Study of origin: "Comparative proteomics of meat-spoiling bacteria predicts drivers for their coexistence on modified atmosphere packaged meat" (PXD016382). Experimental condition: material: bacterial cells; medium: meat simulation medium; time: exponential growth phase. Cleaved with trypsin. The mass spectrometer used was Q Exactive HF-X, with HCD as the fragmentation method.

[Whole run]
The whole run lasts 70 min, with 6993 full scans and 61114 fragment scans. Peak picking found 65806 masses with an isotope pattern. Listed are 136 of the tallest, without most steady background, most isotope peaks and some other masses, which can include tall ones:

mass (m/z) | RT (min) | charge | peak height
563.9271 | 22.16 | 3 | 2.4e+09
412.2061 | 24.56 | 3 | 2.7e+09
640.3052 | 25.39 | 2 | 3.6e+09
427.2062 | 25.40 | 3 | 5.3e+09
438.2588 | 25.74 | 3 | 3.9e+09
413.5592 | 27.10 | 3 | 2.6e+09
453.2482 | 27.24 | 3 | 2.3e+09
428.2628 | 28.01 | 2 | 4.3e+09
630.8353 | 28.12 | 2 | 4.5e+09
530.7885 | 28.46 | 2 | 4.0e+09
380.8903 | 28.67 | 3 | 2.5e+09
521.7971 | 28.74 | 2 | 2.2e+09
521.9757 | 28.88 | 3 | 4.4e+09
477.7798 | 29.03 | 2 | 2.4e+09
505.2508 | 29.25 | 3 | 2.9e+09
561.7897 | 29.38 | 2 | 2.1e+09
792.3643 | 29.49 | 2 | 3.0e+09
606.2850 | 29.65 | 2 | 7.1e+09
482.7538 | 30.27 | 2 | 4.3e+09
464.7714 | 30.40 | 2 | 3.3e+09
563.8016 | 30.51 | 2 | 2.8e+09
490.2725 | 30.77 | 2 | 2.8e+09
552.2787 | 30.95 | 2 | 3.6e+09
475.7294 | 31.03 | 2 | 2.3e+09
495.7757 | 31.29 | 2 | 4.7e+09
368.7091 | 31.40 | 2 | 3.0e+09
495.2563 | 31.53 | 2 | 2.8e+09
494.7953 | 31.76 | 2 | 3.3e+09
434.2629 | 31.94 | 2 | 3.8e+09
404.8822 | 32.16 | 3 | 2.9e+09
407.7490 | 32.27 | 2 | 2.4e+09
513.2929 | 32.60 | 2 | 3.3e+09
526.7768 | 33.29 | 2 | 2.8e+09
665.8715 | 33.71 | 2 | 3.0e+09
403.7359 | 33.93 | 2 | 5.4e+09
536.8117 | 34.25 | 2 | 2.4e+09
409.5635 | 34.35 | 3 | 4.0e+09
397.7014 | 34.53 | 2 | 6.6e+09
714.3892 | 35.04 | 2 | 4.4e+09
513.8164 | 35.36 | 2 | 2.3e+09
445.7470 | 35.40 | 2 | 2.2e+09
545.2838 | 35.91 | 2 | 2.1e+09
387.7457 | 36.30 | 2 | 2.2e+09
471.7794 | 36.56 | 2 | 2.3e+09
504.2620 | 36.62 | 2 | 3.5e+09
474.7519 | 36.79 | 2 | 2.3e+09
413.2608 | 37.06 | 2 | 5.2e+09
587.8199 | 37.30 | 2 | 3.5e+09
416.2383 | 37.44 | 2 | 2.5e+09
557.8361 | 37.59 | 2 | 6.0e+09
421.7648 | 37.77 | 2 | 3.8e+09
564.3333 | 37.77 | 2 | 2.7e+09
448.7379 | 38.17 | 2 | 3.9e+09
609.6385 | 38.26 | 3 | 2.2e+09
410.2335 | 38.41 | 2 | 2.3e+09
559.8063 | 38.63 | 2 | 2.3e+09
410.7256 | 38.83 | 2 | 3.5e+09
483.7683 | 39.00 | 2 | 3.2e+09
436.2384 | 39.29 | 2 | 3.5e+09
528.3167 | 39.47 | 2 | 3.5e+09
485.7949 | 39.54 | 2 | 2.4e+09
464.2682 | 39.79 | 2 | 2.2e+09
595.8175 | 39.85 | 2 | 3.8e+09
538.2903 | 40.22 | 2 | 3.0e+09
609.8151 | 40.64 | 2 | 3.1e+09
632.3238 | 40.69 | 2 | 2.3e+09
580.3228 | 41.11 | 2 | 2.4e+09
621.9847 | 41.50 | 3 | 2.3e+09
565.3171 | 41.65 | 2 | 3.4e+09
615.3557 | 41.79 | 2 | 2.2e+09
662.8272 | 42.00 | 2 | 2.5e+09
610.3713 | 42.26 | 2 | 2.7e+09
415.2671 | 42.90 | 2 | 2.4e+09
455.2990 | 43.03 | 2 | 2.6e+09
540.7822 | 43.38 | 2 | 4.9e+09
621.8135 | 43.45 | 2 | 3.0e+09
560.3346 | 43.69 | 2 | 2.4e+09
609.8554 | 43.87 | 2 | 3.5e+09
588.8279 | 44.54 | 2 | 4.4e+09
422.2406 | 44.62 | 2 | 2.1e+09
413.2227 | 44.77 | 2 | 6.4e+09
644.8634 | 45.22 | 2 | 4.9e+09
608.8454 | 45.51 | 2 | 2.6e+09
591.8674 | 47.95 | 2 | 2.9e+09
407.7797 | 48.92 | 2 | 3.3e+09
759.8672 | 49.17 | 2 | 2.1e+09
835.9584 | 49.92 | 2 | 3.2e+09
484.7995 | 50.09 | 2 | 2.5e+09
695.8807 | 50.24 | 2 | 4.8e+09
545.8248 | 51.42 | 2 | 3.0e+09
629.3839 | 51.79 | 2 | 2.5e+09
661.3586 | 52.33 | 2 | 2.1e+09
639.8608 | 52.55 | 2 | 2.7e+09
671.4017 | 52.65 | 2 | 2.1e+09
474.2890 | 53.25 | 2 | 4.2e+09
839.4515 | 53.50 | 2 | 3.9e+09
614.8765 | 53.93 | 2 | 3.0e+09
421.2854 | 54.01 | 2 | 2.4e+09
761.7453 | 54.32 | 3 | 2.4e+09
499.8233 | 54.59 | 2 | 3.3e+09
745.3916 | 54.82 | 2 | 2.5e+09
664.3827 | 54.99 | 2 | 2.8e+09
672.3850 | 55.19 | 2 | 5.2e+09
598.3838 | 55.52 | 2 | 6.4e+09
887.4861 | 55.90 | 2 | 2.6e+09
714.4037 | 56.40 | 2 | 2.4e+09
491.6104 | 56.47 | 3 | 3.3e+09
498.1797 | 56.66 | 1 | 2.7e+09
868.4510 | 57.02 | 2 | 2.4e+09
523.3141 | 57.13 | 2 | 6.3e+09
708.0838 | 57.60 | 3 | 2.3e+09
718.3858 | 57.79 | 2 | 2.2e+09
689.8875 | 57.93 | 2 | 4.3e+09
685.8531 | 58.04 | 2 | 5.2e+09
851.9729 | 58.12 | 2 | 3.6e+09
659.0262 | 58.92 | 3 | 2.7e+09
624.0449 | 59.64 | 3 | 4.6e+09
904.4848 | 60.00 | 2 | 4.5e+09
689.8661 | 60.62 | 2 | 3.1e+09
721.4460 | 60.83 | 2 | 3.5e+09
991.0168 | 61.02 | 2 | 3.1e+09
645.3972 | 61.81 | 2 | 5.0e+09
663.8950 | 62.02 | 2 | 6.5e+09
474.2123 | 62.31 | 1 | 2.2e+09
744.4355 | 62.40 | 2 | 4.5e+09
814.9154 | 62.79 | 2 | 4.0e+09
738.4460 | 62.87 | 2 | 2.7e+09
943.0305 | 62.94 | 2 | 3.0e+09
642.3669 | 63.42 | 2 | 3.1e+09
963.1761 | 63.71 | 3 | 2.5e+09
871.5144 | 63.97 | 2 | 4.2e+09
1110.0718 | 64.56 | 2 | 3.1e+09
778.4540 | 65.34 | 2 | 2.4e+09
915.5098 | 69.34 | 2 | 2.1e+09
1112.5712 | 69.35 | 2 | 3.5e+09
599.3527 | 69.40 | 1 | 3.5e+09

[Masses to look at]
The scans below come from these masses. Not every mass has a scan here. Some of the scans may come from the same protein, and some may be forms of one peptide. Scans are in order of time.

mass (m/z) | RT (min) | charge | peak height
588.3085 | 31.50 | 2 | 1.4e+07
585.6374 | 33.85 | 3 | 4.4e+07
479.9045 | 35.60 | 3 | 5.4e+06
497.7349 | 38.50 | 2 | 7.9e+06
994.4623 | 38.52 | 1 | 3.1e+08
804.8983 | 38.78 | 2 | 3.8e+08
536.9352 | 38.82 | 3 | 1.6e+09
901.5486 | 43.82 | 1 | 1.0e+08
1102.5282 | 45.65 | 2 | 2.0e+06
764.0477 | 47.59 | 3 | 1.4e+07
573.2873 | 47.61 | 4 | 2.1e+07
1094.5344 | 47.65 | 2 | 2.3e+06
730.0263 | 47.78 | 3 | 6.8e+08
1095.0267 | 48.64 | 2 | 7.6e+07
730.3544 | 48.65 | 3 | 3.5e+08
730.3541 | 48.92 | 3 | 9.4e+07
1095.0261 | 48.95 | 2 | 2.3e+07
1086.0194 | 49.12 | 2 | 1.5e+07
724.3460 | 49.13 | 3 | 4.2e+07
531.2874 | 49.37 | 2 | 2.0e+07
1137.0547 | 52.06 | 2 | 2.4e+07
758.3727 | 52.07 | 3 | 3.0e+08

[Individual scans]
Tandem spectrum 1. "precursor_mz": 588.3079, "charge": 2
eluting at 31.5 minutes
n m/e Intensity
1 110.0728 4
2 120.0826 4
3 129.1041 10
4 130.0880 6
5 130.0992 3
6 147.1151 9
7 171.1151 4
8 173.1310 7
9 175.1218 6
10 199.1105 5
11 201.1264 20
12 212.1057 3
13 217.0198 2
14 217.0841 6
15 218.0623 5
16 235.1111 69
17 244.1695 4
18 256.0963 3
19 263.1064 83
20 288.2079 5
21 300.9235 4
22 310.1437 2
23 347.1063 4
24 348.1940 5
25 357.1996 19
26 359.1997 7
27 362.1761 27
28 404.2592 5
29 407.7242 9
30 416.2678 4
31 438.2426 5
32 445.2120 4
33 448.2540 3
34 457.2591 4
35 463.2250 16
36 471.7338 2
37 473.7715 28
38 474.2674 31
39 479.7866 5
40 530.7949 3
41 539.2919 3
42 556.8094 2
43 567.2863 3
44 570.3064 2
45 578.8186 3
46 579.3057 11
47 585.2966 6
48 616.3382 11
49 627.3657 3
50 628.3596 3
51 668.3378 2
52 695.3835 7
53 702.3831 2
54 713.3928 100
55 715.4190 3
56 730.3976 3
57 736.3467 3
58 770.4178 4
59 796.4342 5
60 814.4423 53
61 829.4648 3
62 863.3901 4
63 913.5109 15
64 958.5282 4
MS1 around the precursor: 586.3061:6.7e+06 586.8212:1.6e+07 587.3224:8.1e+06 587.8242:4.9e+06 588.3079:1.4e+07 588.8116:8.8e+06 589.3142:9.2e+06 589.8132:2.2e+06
Peptide call: DFVTPPDKEK
Probability: 0.99
Source protein: Teichoic acid D-alanyltransferase (dltB, A0AAW8RBD2)
Matched peaks:
F immonium: 120.0826
y1-H2O: 129.1041
y1-NH3: 130.0880
y1: 147.1151
internal-TP-CO: 171.1151
internal-VT-CO: 173.1310
internal-TP: 199.1105
internal-VT: 201.1264
a2: 235.1111
b2: 263.1064
internal-PPD: 310.1437
y6-H2O++: 348.1940
y6++: 357.1996
b3: 362.1761
y3: 404.2592
y7++: 407.7242
internal-PPDK: 438.2426
b4-H2O: 445.2120
y8-H2O++: 448.2540
y8++: 457.2591
b4: 463.2250
y9++: 530.7949
internal-PPDKE: 567.2863
p-H2O++: 579.3057
y5: 616.3382
y6-H2O: 695.3835
y6: 713.3928
y7-H2O: 796.4342
y7: 814.4423
y8: 913.5109

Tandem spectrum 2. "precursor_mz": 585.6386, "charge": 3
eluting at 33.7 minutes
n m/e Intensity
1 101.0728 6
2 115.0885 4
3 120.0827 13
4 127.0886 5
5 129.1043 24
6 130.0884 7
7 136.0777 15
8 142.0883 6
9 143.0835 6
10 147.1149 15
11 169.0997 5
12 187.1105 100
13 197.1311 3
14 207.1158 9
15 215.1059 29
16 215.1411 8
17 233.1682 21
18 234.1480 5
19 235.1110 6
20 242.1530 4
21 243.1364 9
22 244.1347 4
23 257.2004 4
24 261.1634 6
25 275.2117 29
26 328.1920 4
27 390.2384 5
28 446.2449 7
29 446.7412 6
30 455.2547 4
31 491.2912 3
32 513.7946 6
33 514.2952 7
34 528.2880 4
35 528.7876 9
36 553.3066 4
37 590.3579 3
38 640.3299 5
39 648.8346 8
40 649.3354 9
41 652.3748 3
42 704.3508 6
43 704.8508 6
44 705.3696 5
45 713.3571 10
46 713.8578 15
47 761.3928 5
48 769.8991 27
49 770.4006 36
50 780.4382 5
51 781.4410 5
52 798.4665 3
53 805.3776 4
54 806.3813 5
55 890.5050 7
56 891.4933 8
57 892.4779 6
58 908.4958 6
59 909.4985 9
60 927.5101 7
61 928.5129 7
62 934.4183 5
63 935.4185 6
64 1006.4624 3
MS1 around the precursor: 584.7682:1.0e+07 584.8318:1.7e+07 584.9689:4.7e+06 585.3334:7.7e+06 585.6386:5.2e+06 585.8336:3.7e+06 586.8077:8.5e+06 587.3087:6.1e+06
Peptide call: not identified

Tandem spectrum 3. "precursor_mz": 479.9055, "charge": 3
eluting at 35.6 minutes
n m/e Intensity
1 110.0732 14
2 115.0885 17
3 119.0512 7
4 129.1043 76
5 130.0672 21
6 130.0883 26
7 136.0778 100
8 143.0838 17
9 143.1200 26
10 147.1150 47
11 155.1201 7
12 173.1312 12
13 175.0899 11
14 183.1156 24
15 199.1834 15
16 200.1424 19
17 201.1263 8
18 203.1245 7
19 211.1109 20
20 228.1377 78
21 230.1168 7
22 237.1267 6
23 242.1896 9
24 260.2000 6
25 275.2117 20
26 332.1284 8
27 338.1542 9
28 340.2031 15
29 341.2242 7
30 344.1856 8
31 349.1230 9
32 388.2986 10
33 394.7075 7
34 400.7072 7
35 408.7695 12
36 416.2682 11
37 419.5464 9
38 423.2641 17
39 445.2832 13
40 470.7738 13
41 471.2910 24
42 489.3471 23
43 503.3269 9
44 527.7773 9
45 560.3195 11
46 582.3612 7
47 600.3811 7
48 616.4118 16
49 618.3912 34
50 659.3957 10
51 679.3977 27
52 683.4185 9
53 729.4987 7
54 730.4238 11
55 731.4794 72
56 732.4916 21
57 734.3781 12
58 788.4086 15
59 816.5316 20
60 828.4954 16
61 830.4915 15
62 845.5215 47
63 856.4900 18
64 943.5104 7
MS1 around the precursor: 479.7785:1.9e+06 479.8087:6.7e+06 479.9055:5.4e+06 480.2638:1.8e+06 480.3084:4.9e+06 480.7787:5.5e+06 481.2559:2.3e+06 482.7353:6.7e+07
Peptide call: no confident match

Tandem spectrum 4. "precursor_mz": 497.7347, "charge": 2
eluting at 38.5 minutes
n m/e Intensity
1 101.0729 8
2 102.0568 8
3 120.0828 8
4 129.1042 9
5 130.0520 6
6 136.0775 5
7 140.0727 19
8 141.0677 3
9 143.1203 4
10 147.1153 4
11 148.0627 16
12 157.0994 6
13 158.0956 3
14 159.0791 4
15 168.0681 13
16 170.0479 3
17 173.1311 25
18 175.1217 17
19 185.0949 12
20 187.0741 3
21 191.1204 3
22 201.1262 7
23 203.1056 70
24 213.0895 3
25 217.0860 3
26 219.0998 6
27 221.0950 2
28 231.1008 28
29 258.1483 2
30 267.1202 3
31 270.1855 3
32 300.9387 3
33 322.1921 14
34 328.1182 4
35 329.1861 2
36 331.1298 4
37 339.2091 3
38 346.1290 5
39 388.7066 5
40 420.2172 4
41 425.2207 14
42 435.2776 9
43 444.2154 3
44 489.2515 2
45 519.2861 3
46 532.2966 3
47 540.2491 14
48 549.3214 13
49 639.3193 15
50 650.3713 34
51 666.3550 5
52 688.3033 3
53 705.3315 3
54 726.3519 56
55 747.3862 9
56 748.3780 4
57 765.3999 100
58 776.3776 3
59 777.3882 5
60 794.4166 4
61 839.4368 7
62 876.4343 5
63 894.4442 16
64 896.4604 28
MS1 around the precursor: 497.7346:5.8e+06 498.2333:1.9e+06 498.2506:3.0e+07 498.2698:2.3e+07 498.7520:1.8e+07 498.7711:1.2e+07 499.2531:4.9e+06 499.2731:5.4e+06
Peptide call: YGLADANAAE
Probability: 0.90
Source protein: Large ribosomal subunit protein bL31B (rpmE2, A0A2R7ZVL2)
Matched peaks:
y1-H2O: 130.0520
Y immonium: 136.0775
y1: 148.0627
y2: 219.0998
b2: 221.0950
b7-NH3: 688.3033
b7: 705.3315

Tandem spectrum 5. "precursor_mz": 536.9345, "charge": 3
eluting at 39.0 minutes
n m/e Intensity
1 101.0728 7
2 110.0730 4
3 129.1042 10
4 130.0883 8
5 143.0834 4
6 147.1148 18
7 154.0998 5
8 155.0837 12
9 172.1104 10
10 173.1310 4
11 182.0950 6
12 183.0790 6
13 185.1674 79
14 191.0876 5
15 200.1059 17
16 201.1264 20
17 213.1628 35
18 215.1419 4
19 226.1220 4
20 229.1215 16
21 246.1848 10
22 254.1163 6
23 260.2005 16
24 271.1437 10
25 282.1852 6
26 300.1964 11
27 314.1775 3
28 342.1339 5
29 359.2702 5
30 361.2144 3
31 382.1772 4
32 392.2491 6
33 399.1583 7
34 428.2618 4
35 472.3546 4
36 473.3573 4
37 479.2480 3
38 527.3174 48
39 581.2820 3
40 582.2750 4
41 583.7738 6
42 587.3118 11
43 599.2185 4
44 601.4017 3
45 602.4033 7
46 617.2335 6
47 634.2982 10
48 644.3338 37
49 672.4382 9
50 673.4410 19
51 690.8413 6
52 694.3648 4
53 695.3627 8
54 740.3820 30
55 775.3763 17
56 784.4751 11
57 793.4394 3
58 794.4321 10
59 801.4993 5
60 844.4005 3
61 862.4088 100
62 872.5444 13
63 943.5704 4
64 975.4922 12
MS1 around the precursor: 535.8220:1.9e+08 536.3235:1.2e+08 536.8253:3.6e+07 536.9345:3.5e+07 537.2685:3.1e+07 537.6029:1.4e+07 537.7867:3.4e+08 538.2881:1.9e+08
Peptide call: VEITSDSHPFYTGR
Probability: 0.90
Source protein: Large ribosomal subunit protein bL31B (rpmE2, A0A2R7ZVL2)
Matched peaks:
H immonium: 110.0730
a2: 201.1264
b2: 229.1215
y10++: 583.7738
y11++: 634.2982
y12++: 690.8413
y6: 740.3820
Another precursor seems to contribute: QAAQAELVLK (2+), giving y1 147.1148, b2 200.1059, y2 260.2005, b3 271.1437, y3 359.2702, y4 472.3546, y5 601.4017, y6 672.4382

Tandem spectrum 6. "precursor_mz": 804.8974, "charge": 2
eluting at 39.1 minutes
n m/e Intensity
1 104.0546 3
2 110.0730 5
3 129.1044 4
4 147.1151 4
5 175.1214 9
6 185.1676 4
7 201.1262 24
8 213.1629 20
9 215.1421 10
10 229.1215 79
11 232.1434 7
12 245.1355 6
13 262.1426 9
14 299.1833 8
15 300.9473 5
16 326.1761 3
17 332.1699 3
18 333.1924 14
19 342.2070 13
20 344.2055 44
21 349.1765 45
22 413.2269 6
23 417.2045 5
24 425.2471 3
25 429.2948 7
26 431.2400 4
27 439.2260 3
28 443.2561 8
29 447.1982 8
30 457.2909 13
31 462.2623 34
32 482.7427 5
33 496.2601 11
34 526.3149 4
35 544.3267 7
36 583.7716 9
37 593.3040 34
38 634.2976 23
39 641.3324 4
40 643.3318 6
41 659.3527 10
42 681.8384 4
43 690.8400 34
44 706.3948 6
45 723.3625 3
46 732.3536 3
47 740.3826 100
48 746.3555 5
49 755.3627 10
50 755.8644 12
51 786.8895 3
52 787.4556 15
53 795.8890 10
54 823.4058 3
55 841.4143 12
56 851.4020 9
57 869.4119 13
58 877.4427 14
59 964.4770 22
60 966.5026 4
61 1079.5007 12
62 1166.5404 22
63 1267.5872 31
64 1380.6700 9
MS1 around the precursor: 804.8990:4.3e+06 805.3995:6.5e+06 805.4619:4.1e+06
Same neutral mass as scan 5, in a different charge state and at about the same time. The peaks in common include that scan's b2, y6, y10++, y11++ and y12++.
Peptide call: VEITSDSHPFYTGR
Probability: 0.99
Source protein: Large ribosomal subunit protein bL31B (rpmE2, A0A2R7ZVL2)
Matched peaks:
H immonium: 110.0730
y1: 175.1214
a2: 201.1262
internal-IT: 215.1421
b2: 229.1215
y2: 232.1434
y3: 333.1924
b3: 342.2070
internal-ITSD: 417.2045
b4-H2O: 425.2471
y7++: 439.2260
b4: 443.2561
y8++: 482.7427
y4: 496.2601
y10++: 583.7716
y11++: 634.2976
y5: 643.3318
y12-H2O++: 681.8384
y12++: 690.8400
y6-NH3: 723.3625
b7: 732.3536
y6: 740.3826
y13-H2O++: 746.3555
y13++: 755.3627
y13++ isotope: 755.8644
p-H2O++: 795.8890
a8: 841.4143
b8-H2O: 851.4020
b8: 869.4119
y7: 877.4427
y8: 964.4770
y9: 1079.5007
y10: 1166.5404
y11: 1267.5872
y12: 1380.6700

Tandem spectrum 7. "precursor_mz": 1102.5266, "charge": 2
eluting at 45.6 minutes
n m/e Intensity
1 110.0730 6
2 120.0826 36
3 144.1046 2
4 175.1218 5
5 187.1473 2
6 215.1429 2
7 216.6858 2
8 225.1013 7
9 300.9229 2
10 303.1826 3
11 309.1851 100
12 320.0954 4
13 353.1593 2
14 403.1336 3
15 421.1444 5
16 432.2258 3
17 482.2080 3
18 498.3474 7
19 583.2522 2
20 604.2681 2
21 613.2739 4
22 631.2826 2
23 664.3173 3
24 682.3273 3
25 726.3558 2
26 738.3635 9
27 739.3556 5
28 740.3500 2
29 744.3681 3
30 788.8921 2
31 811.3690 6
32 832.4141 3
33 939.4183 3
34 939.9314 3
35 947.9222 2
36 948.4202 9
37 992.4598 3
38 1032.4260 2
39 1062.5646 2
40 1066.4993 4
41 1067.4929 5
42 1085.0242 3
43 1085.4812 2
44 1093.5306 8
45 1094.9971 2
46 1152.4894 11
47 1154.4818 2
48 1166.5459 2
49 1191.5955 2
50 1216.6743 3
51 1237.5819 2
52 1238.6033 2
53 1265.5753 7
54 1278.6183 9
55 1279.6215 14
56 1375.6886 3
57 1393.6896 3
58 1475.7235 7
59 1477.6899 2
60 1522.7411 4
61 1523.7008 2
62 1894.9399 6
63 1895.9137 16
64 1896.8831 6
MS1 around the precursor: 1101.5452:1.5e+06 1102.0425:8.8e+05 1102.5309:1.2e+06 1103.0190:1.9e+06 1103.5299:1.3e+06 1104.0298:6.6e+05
Peptide call: HSQETVEW(ox)ENGETYPLIR
Probability: 0.85
Source protein: Large ribosomal subunit protein bL31B (rpmE2, A0A2R7ZVL2)
Matched peaks:
H immonium: 110.0730
y1: 175.1218
b2: 225.1013
b3: 353.1593
b4: 482.2080
y4: 498.3474
b5: 583.2522
b6-H2O: 664.3173
b6: 682.3273
b7: 811.3690
y9: 1062.5646
p-H2O++: 1093.5306
y10: 1191.5955
y11-H2O: 1375.6886
y11: 1393.6896
y12: 1522.7411

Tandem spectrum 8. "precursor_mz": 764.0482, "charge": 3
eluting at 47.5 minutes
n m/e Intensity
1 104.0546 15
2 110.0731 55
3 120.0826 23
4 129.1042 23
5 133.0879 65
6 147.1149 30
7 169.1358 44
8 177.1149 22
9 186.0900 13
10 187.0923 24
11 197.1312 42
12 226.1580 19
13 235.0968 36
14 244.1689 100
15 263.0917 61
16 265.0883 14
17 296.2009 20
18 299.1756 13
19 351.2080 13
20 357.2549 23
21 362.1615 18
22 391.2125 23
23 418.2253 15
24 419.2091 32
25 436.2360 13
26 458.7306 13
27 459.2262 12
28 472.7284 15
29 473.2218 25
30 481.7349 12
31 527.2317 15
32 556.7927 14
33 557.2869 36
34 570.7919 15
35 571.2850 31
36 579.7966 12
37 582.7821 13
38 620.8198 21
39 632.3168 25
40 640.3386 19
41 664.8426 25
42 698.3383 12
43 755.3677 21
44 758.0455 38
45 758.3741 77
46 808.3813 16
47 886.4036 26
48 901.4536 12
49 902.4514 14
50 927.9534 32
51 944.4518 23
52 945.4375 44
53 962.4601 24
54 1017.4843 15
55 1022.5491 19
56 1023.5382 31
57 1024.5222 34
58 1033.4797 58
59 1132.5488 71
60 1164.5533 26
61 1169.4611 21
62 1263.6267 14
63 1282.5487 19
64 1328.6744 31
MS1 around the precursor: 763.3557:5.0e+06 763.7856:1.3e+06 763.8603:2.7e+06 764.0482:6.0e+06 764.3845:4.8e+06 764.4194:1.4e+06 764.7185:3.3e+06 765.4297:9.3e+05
Peptide call: QGIHPEYHPVVFMDSTTGFK
Probability: 0.99
Source protein: Large ribosomal subunit protein bL31B (rpmE2, A0A2R7ZVL2)
Matched peaks:
M immonium: 104.0546
H immonium: 110.0731
F immonium: 120.0826
y1-H2O: 129.1042
y1: 147.1149
internal-PV-CO: 169.1358
b2: 186.0900
internal-PV: 197.1312
internal-PVV: 296.2009
b3: 299.1756
y3: 351.2080
b4-H2O: 418.2253
b4-NH3: 419.2091
b4: 436.2360
b8-H2O++: 472.7284
b8-NH3++: 473.2218
b8++: 481.7349
internal-HPEY: 527.2317
b10-H2O++: 570.7919
b10-NH3++: 571.2850
b10++: 579.7966
b11-NH3++: 620.8198
y6: 640.3386
y12++: 664.8426
y7: 755.3677
p-H2O+++: 758.0455
p-NH3+++: 758.3741
b7-NH3: 808.3813
y8: 886.4036
y16++: 927.9534
b8-H2O: 944.4518
b8-NH3: 945.4375
b8: 962.4601
y9: 1033.4797
y10: 1132.5488
y12: 1328.6744

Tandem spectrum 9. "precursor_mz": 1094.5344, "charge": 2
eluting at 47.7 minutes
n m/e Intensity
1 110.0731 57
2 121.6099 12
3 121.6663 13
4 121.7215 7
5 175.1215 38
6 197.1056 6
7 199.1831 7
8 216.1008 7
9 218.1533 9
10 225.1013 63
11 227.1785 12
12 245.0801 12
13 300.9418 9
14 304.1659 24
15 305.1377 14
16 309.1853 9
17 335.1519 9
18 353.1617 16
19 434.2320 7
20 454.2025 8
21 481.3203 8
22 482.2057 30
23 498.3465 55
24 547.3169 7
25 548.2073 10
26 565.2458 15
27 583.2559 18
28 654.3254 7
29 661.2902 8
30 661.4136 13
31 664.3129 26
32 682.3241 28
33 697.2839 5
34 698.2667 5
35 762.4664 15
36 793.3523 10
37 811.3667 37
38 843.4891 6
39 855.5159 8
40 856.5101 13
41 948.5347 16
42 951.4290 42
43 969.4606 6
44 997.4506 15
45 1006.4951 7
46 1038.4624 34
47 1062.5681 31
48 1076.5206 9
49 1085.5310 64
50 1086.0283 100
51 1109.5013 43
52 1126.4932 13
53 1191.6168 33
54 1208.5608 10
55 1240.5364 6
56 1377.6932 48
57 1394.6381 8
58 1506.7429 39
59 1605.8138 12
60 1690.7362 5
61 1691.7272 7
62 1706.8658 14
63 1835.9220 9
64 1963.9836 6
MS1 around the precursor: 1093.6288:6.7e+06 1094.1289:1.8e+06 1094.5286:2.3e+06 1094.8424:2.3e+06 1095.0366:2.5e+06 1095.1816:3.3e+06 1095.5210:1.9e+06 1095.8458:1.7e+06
Relative to scan 7, the neutral mass is about 15.98 Da lighter. The peaks in common include that scan's b4, b5, b6, b7, y1, y4, y9 and y10. Moved by the same mass: that scan's y11 to 1377.6932, y12 to 1506.7429.
Peptide call: HSQETVEWENGETYPLIR
Probability: 0.99
Source protein: Large ribosomal subunit protein bL31B (rpmE2, A0A2R7ZVL2)
Matched peaks:
H immonium: 110.0731
y1: 175.1215
a2: 197.1056
internal-LI-CO: 199.1831
internal-SQ: 216.1008
b2: 225.1013
internal-LI: 227.1785
b3-H2O: 335.1519
b3: 353.1617
y4-NH3: 481.3203
b4: 482.2057
y4: 498.3465
b5-H2O: 565.2458
b5: 583.2559
a6: 654.3254
y5: 661.4136
b6-H2O: 664.3129
b6: 682.3241
y6: 762.4664
b7-H2O: 793.3523
b7: 811.3667
y8: 948.5347
a8: 969.4606
b8: 997.4506
y9: 1062.5681
p-H2O++: 1085.5310
p-NH3++: 1086.0283
b9: 1126.4932
y10: 1191.6168
b10: 1240.5364
y11: 1377.6932
y12: 1506.7429
y13: 1605.8138
y14: 1706.8658
y15: 1835.9220

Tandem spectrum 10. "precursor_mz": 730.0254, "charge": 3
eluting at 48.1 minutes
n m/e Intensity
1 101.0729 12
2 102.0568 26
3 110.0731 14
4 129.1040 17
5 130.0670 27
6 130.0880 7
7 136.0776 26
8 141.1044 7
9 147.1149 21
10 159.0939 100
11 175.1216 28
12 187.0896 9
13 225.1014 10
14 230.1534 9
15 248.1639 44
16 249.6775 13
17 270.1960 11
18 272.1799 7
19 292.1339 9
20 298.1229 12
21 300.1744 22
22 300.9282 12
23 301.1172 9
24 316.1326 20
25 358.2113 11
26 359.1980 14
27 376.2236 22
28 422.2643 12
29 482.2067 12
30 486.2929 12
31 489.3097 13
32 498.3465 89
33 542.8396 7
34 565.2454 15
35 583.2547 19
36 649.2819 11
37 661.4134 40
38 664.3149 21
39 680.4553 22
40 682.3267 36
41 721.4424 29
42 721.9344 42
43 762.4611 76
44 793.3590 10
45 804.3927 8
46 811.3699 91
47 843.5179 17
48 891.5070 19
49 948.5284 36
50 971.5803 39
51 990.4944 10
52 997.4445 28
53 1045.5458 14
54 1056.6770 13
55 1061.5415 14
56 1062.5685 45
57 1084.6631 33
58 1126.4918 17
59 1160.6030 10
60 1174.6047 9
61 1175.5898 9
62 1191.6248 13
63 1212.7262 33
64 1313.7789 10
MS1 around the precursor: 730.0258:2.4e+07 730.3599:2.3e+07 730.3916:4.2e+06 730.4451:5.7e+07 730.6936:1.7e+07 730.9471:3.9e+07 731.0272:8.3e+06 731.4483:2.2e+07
Same neutral mass as scan 9, in a different charge state and at about the same time. Shared peaks include scan 9's b9, y1, y4, y5, y6, y8, y9 and y10.
Peptide call: HSQETVEWENGETYPLIR
Probability: 0.99
Source protein: Large ribosomal subunit protein bL31B (rpmE2, A0A2R7ZVL2)
Matched peaks:
Q immonium: 101.0729
E immonium: 102.0568
H immonium: 110.0731
Y immonium: 136.0776
W immonium: 159.0939
y1: 175.1216
b2: 225.1014
y4++: 249.6775
y2-H2O: 270.1960
b5++: 292.1339
internal-EW-H2O: 298.1229
internal-ENG: 301.1172
internal-EW: 316.1326
b4: 482.2067
y4: 498.3465
b5-H2O: 565.2454
b5: 583.2547
b11++: 649.2819
y5: 661.4134
b6-H2O: 664.3149
b6: 682.3267
y6: 762.4611
b7-H2O: 793.3590
b7: 811.3699
y7: 891.5070
y8: 948.5284
b8: 997.4445
y9-NH3: 1045.5458
y9: 1062.5685
b9: 1126.4918
y10: 1191.6248

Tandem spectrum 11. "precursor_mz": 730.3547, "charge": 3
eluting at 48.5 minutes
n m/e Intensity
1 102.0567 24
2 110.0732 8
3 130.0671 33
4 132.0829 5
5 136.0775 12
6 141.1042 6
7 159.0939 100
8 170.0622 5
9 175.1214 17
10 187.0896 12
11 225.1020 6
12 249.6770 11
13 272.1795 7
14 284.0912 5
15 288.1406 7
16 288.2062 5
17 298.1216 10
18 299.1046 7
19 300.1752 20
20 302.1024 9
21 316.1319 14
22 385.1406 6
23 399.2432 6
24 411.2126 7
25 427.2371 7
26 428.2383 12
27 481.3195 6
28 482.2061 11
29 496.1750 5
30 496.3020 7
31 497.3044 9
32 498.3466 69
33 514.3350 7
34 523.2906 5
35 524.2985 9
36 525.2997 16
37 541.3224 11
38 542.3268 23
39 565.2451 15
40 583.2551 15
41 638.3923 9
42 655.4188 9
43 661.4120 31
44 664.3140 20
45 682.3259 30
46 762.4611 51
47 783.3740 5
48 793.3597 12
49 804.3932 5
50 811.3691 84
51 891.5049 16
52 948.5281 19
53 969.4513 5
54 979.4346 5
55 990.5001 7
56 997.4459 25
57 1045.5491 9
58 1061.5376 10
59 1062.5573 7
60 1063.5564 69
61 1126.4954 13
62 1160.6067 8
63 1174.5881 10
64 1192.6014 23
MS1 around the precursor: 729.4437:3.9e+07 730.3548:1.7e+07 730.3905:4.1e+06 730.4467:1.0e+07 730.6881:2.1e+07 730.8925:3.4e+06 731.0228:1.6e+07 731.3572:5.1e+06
Compared with scan 10, the neutral mass is about 0.99 Da heavier. The peaks in common include scan 10's b9, y1, y4, y4++, y5, y6, y7 and y8. Moved by the same mass: that scan's y9 to 1063.5564, y10 to 1192.6014.
Peptide call: HSQETVEWEN(deam)GETYPLIR
Probability: 0.99
Source protein: Large ribosomal subunit protein bL31B (rpmE2, A0A2R7ZVL2)
Matched peaks:
E immonium: 102.0567
H immonium: 110.0732
Y immonium: 136.0775
W immonium: 159.0939
y1: 175.1214
b2: 225.1020
y4++: 249.6770
internal-EN(deam)G-H2O: 284.0912
internal-EW-CO: 288.1406
y2: 288.2062
internal-EW-H2O: 298.1216
internal-EN(deam)G: 302.1024
internal-EW: 316.1319
y4-NH3: 481.3195
b4: 482.2061
y4: 498.3466
b5-H2O: 565.2451
b5: 583.2551
y5: 661.4120
b6-H2O: 664.3140
b6: 682.3259
y6: 762.4611
a7: 783.3740
b7-H2O: 793.3597
b7: 811.3691
y7: 891.5049
y8: 948.5281
a8: 969.4513
b8-H2O: 979.4346
b8: 997.4459
y9-H2O: 1045.5491
y9: 1063.5564
b9: 1126.4954
y10-H2O: 1174.5881
y10: 1192.6014

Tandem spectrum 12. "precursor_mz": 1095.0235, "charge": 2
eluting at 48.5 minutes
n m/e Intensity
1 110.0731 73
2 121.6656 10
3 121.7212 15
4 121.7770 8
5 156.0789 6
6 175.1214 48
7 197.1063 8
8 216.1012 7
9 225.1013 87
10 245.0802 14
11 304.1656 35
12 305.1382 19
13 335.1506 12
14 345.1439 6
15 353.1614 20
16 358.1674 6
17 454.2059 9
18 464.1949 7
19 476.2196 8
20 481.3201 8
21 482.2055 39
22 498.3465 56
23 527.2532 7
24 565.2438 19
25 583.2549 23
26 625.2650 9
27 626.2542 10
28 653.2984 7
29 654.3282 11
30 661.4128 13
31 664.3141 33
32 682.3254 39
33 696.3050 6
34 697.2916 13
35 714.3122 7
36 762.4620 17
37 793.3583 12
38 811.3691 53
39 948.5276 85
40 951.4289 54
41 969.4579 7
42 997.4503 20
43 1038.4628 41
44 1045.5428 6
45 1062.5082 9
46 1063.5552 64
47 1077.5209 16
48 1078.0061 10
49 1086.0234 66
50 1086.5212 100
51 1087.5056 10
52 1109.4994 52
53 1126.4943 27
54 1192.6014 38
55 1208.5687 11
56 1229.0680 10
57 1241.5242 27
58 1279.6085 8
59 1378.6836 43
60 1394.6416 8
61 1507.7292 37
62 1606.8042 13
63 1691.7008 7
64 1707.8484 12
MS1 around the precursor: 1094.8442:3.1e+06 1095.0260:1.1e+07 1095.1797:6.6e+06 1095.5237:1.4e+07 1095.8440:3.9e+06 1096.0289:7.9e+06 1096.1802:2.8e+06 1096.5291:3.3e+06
The same neutral mass as scan 11, in a different charge state and at about the same time. The peaks in common include that scan's b9, y1, y4, y5, y6, y8, y9 and y10.
Peptide call: HSQETVEWEN(deam)GETYPLIR
Probability: 0.99
Source protein: Large ribosomal subunit protein bL31B (rpmE2, A0A2R7ZVL2)
Matched peaks:
H immonium: 110.0731
y1: 175.1214
a2: 197.1063
internal-SQ: 216.1012
b2: 225.1013
internal-EN(deam): 245.0802
b3-H2O: 335.1506
internal-SQE: 345.1439
b3: 353.1614
b4-H2O: 464.1949
y4-NH3: 481.3201
b4: 482.2055
y4: 498.3465
b5-H2O: 565.2438
b5: 583.2549
a6: 654.3282
y5: 661.4128
b6-H2O: 664.3141
b6: 682.3254
y6: 762.4620
b7-H2O: 793.3583
b7: 811.3691
y8: 948.5276
b16++: 951.4289
a8: 969.4579
b8: 997.4503
y9-H2O: 1045.5428
y9: 1063.5552
p-H2O++: 1086.0234
p-NH3++: 1086.5212
b9: 1126.4943
y10: 1192.6014
b10: 1241.5242
y11: 1378.6836
y12: 1507.7292
y13: 1606.8042
b14: 1691.7008
y14: 1707.8484

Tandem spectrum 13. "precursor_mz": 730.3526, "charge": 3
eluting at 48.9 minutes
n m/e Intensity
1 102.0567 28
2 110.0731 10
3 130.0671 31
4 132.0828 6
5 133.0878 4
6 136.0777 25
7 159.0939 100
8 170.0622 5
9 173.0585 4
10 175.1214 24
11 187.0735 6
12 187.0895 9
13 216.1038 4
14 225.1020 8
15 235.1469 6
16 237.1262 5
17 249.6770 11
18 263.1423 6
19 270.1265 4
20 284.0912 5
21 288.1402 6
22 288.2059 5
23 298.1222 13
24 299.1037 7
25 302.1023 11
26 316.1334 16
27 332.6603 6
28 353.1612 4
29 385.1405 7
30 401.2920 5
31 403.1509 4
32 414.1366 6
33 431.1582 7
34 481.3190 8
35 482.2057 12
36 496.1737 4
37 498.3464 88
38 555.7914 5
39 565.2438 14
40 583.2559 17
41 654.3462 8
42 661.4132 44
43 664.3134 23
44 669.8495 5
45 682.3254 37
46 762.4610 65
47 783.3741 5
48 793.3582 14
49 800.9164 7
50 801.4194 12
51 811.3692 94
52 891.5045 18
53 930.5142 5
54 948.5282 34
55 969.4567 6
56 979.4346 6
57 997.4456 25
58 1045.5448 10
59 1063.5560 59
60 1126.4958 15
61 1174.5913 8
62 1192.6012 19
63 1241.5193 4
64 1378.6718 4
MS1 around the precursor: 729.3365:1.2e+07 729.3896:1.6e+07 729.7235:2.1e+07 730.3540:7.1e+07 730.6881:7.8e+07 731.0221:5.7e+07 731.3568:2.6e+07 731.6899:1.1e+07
Same neutral mass as scan 12, in a different charge state and at about the same time. The peaks in common include scan 12's y1, y4, y5, y6, y8, y9, y10 and y11.
Peptide call: HSQETVEWEN(deam)GETYPLIR
Probability: 0.99
Source protein: Large ribosomal subunit protein bL31B (rpmE2, A0A2R7ZVL2)
Matched peaks:
E immonium: 102.0567
H immonium: 110.0731
Y immonium: 136.0777
W immonium: 159.0939
internal-N(deam)G: 173.0585
y1: 175.1214
internal-GE: 187.0735
b2: 225.1020
y4++: 249.6770
internal-EN(deam)G-H2O: 284.0912
internal-EW-CO: 288.1402
y2: 288.2059
internal-EW-H2O: 298.1222
internal-EN(deam)G: 302.1023
internal-EW: 316.1334
b6-H2O++: 332.6603
b3: 353.1612
y3: 401.2920
internal-N(deam)GET: 403.1509
y4-NH3: 481.3190
b4: 482.2057
y4: 498.3464
b5-H2O: 565.2438
b5: 583.2559
y5: 661.4132
b6-H2O: 664.3134
b6: 682.3254
y6: 762.4610
a7: 783.3741
b7-H2O: 793.3582
b7: 811.3692
y7: 891.5045
y8-H2O: 930.5142
y8: 948.5282
a8: 969.4567
b8-H2O: 979.4346
b8: 997.4456
y9-H2O: 1045.5448
y9: 1063.5560
b9: 1126.4958
y10-H2O: 1174.5913
y10: 1192.6012
b10: 1241.5193
y11: 1378.6718

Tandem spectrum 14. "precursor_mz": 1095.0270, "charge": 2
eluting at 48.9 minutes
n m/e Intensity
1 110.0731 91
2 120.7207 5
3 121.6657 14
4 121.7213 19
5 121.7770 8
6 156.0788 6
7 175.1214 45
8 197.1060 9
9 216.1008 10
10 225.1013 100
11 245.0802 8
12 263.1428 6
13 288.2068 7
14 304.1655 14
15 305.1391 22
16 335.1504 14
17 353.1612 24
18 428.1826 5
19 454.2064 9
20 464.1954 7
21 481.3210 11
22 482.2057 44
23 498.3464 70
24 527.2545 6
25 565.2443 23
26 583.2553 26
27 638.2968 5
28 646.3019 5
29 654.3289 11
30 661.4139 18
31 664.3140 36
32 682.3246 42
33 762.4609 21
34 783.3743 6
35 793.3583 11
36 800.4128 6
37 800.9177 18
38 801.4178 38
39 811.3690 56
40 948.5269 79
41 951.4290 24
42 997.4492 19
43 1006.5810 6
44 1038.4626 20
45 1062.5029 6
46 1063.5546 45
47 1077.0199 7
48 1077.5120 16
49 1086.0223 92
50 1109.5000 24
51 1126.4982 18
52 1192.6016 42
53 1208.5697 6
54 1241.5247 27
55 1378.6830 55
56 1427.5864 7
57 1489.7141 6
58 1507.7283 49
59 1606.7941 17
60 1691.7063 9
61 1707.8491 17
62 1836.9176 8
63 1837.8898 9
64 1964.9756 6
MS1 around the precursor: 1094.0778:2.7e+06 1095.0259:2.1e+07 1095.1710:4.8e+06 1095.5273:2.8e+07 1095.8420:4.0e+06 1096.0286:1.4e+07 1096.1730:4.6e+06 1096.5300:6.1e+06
Same neutral mass as scan 11, at another charge and at about the same time. Shared peaks include scan 11's y1, y2, y4, y5, y6, y8, y9 and y10.
Peptide call: HSQETVEWEN(deam)GETYPLIR
Probability: 0.99
Source protein: Large ribosomal subunit protein bL31B (rpmE2, A0A2R7ZVL2)
Matched peaks:
H immonium: 110.0731
y1: 175.1214
a2: 197.1060
internal-SQ: 216.1008
b2: 225.1013
internal-EN(deam): 245.0802
y2: 288.2068
b3-H2O: 335.1504
b3: 353.1612
b4-H2O: 464.1954
y4-NH3: 481.3210
b4: 482.2057
y4: 498.3464
b5-H2O: 565.2443
b5: 583.2553
a6: 654.3289
y5: 661.4139
b6-H2O: 664.3140
b6: 682.3246
y6: 762.4609
a7: 783.3743
b7-H2O: 793.3583
b7: 811.3690
y8: 948.5269
b16++: 951.4290
b8: 997.4492
y9: 1063.5546
p-H2O++: 1086.0223
b9: 1126.4982
y10: 1192.6016
b10: 1241.5247
y11: 1378.6830
b12: 1427.5864
y12-H2O: 1489.7141
y12: 1507.7283
y13: 1606.7941
b14: 1691.7063
y14: 1707.8491

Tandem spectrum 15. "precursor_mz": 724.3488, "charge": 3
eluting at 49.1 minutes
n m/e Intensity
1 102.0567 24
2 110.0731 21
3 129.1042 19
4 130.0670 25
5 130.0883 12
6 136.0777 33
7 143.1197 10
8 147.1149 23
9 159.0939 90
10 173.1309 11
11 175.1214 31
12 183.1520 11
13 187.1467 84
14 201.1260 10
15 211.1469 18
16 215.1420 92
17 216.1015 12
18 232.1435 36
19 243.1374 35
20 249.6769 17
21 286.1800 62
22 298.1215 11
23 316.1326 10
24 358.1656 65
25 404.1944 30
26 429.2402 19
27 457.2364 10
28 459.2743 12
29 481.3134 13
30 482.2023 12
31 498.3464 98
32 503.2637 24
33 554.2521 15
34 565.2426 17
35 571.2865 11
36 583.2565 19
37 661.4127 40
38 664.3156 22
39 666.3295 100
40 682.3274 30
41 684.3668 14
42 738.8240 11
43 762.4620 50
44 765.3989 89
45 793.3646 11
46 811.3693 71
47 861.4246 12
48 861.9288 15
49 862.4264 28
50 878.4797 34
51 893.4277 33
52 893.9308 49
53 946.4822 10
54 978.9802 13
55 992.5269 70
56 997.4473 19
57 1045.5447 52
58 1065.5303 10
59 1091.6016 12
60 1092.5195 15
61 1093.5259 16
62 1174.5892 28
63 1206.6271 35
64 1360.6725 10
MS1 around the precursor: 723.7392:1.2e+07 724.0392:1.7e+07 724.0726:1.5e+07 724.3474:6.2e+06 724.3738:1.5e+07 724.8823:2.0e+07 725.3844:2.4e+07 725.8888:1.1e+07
Relative to scan 9, the neutral mass is about 17.03 Da lighter. The peaks in common include that scan's b5, b6, b7, b8, y1, y4, y5 and y6. Moved by the same mass: that scan's y9 to 1045.5447, y10 to 1174.5892, y11 to 1360.6725.
Peptide call: HSQETVEWEN(-nh3)GETYPLIR
Probability: 0.70
Source protein: Large ribosomal subunit protein bL31B (rpmE2, A0A2R7ZVL2), if the peptide is right
Matched peaks:
E immonium: 102.0567
H immonium: 110.0731
Y immonium: 136.0777
W immonium: 159.0939
y1: 175.1214
y4++: 249.6769
b4: 482.2023
y4: 498.3464
b5-H2O: 565.2426
b5: 583.2565
y5: 661.4127
b6-H2O: 664.3156
b6: 682.3274
y6: 762.4620
b7-H2O: 793.3646
b7: 811.3693
b8: 997.4473
y9: 1045.5447
y10: 1174.5892
y11: 1360.6725

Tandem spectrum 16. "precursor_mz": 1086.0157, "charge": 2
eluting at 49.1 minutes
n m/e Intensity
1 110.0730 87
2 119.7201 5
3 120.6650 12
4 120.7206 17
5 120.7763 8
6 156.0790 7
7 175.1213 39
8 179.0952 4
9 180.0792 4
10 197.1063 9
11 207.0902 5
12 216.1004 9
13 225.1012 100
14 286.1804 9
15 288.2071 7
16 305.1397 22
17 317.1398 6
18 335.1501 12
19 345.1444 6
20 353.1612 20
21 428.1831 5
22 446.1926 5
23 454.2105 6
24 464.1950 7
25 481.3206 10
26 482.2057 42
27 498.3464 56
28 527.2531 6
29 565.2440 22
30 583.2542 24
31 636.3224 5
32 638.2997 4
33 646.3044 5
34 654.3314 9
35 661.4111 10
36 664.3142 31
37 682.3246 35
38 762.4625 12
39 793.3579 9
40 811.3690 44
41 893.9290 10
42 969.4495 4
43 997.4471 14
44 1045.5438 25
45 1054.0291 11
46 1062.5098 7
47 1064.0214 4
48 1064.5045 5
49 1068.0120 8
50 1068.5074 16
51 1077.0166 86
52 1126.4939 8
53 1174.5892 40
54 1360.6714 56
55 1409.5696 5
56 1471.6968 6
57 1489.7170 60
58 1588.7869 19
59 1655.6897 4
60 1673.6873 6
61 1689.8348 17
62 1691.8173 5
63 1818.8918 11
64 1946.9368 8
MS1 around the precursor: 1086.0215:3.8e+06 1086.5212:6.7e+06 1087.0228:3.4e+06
Compared with scan 9, this peptide measures about 17.04 Da lighter. Recurring here: that scan's b6, b7, b8, b9, y1, y4, y5 and y6. Moved by the same mass: scan 9's y9 to 1045.5438, y10 to 1174.5892, y11 to 1360.6714, y12 to 1489.7170, y13 to 1588.7869.
Peptide call: HSQETVEWEN(-nh3)GETYPLIR
Probability: 0.70
Source protein: Large ribosomal subunit protein bL31B (rpmE2, A0A2R7ZVL2), if the peptide is right
Matched peaks:
H immonium: 110.0730
y1: 175.1213
a2: 197.1063
b2-H2O: 207.0902
internal-SQ: 216.1004
b2: 225.1012
y2: 288.2071
b3-H2O: 335.1501
internal-SQE: 345.1444
b3: 353.1612
internal-SQET: 446.1926
a4: 454.2105
b4-H2O: 464.1950
y4-NH3: 481.3206
b4: 482.2057
y4: 498.3464
b5-H2O: 565.2440
b5: 583.2542
a6: 654.3314
y5: 661.4111
b6-H2O: 664.3142
b6: 682.3246
y6: 762.4625
b7-H2O: 793.3579
b7: 811.3690
a8: 969.4495
b8: 997.4471
y9: 1045.5438
p-H2O++: 1077.0166
b9: 1126.4939
y10: 1174.5892
y11: 1360.6714
b12: 1409.5696
y12-H2O: 1471.6968
y12: 1489.7170
y13: 1588.7869
b14-H2O: 1655.6897
b14: 1673.6873
y14: 1689.8348
y15: 1818.8918
y16: 1946.9368

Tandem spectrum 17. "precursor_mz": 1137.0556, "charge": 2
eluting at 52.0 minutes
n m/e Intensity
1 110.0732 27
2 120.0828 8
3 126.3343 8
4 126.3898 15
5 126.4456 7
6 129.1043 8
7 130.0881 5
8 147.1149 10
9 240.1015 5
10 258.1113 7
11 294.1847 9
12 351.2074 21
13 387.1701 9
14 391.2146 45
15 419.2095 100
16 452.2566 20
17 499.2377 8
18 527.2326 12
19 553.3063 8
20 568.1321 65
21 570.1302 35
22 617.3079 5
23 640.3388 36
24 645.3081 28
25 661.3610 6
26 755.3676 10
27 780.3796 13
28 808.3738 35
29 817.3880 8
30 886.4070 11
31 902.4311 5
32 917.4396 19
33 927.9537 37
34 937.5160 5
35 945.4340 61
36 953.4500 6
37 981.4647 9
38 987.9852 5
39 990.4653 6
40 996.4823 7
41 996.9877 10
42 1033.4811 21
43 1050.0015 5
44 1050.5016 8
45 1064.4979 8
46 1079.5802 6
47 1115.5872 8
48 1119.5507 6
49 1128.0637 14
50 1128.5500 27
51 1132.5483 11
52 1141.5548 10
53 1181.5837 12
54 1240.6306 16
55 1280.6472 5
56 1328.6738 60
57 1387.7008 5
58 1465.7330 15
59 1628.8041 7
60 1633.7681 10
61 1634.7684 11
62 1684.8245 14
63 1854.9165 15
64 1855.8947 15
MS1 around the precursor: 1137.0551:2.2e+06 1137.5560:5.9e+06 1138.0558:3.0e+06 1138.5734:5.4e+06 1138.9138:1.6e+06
Compared with scan 8, the neutral mass is about 17.03 Da lighter. Recurring here: scan 8's y3, y6, y7, y8, y9, y10, y12 and y16++. Moved by the same mass: scan 8's b4 to 419.2095, b8 to 945.4340.
Peptide call: (pyro)-QGIHPEYHPVVFMDSTTGFK
Probability: 0.99
Source protein: Large ribosomal subunit protein bL31B (rpmE2, A0A2R7ZVL2)
Matched peaks:
H immonium: 110.0732
F immonium: 120.0828
y1-H2O: 129.1043
y1-NH3: 130.0881
y1: 147.1149
y2: 294.1847
y3: 351.2074
a4: 391.2146
b4: 419.2095
y4: 452.2566
b5-NH3: 499.2377
internal-HPEY: 527.2326
y5: 553.3063
y6: 640.3388
b6: 645.3081
y7: 755.3676
a7: 780.3796
b7: 808.3738
b14++: 817.3880
y8: 886.4070
b16-H2O++: 902.4311
a8: 917.4396
y16++: 927.9537
b8: 945.4340
b18-H2O++: 981.4647
b18++: 990.4653
y17++: 996.4823
y17++ isotope: 996.9877
y9: 1033.4811
p-NH3++: 1128.5500
y10: 1132.5483
b10: 1141.5548
b11: 1240.6306
y12: 1328.6738
b12: 1387.7008
y13: 1465.7330
y14: 1628.8041
b14: 1633.7681
b14 isotope: 1634.7684

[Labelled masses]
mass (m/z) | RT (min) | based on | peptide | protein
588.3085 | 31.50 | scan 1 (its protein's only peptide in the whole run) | DFVTPPDKEK | dltB (rests on one peptide)
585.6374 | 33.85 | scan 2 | not assigned | -
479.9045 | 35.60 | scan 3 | not assigned | -
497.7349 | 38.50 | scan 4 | YGLADANAAE | rpmE2
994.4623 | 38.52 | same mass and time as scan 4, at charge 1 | YGLADANAAE | rpmE2
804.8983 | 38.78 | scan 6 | VEITSDSHPFYTGR | rpmE2
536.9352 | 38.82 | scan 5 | VEITSDSHPFYTGR | rpmE2
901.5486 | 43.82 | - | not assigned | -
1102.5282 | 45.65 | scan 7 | HSQETVEW(ox)ENGETYPLIR | rpmE2
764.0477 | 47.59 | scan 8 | QGIHPEYHPVVFMDSTTGFK | rpmE2
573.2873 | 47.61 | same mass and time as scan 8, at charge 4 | QGIHPEYHPVVFMDSTTGFK | rpmE2
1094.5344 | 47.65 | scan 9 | HSQETVEWENGETYPLIR | rpmE2
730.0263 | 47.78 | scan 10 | HSQETVEWENGETYPLIR | rpmE2
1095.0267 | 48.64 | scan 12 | HSQETVEWEN(deam)GETYPLIR | rpmE2
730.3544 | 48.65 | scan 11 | HSQETVEWEN(deam)GETYPLIR | rpmE2
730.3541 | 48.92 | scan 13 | HSQETVEWEN(deam)GETYPLIR | rpmE2
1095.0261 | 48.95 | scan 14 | HSQETVEWEN(deam)GETYPLIR | rpmE2
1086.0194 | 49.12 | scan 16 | HSQETVEWEN(-nh3)GETYPLIR (uncertain) | rpmE2, if the peptide is right
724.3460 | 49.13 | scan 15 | HSQETVEWEN(-nh3)GETYPLIR (uncertain) | rpmE2, if the peptide is right
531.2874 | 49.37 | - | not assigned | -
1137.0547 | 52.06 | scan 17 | (pyro)-QGIHPEYHPVVFMDSTTGFK | rpmE2
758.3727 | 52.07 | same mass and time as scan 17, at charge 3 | (pyro)-QGIHPEYHPVVFMDSTTGFK | rpmE2

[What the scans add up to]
- Scans 4, 5, 6, 7, 8, 9, 10, 11, 12, 13, 14 and 17: 4 peptides of Large ribosomal subunit protein bL31B (rpmE2, A0A2R7ZVL2). These scans cover residues 3-22, 30-61 and 78-87 of its 87 residues. Scans 15 and 16 may belong here too.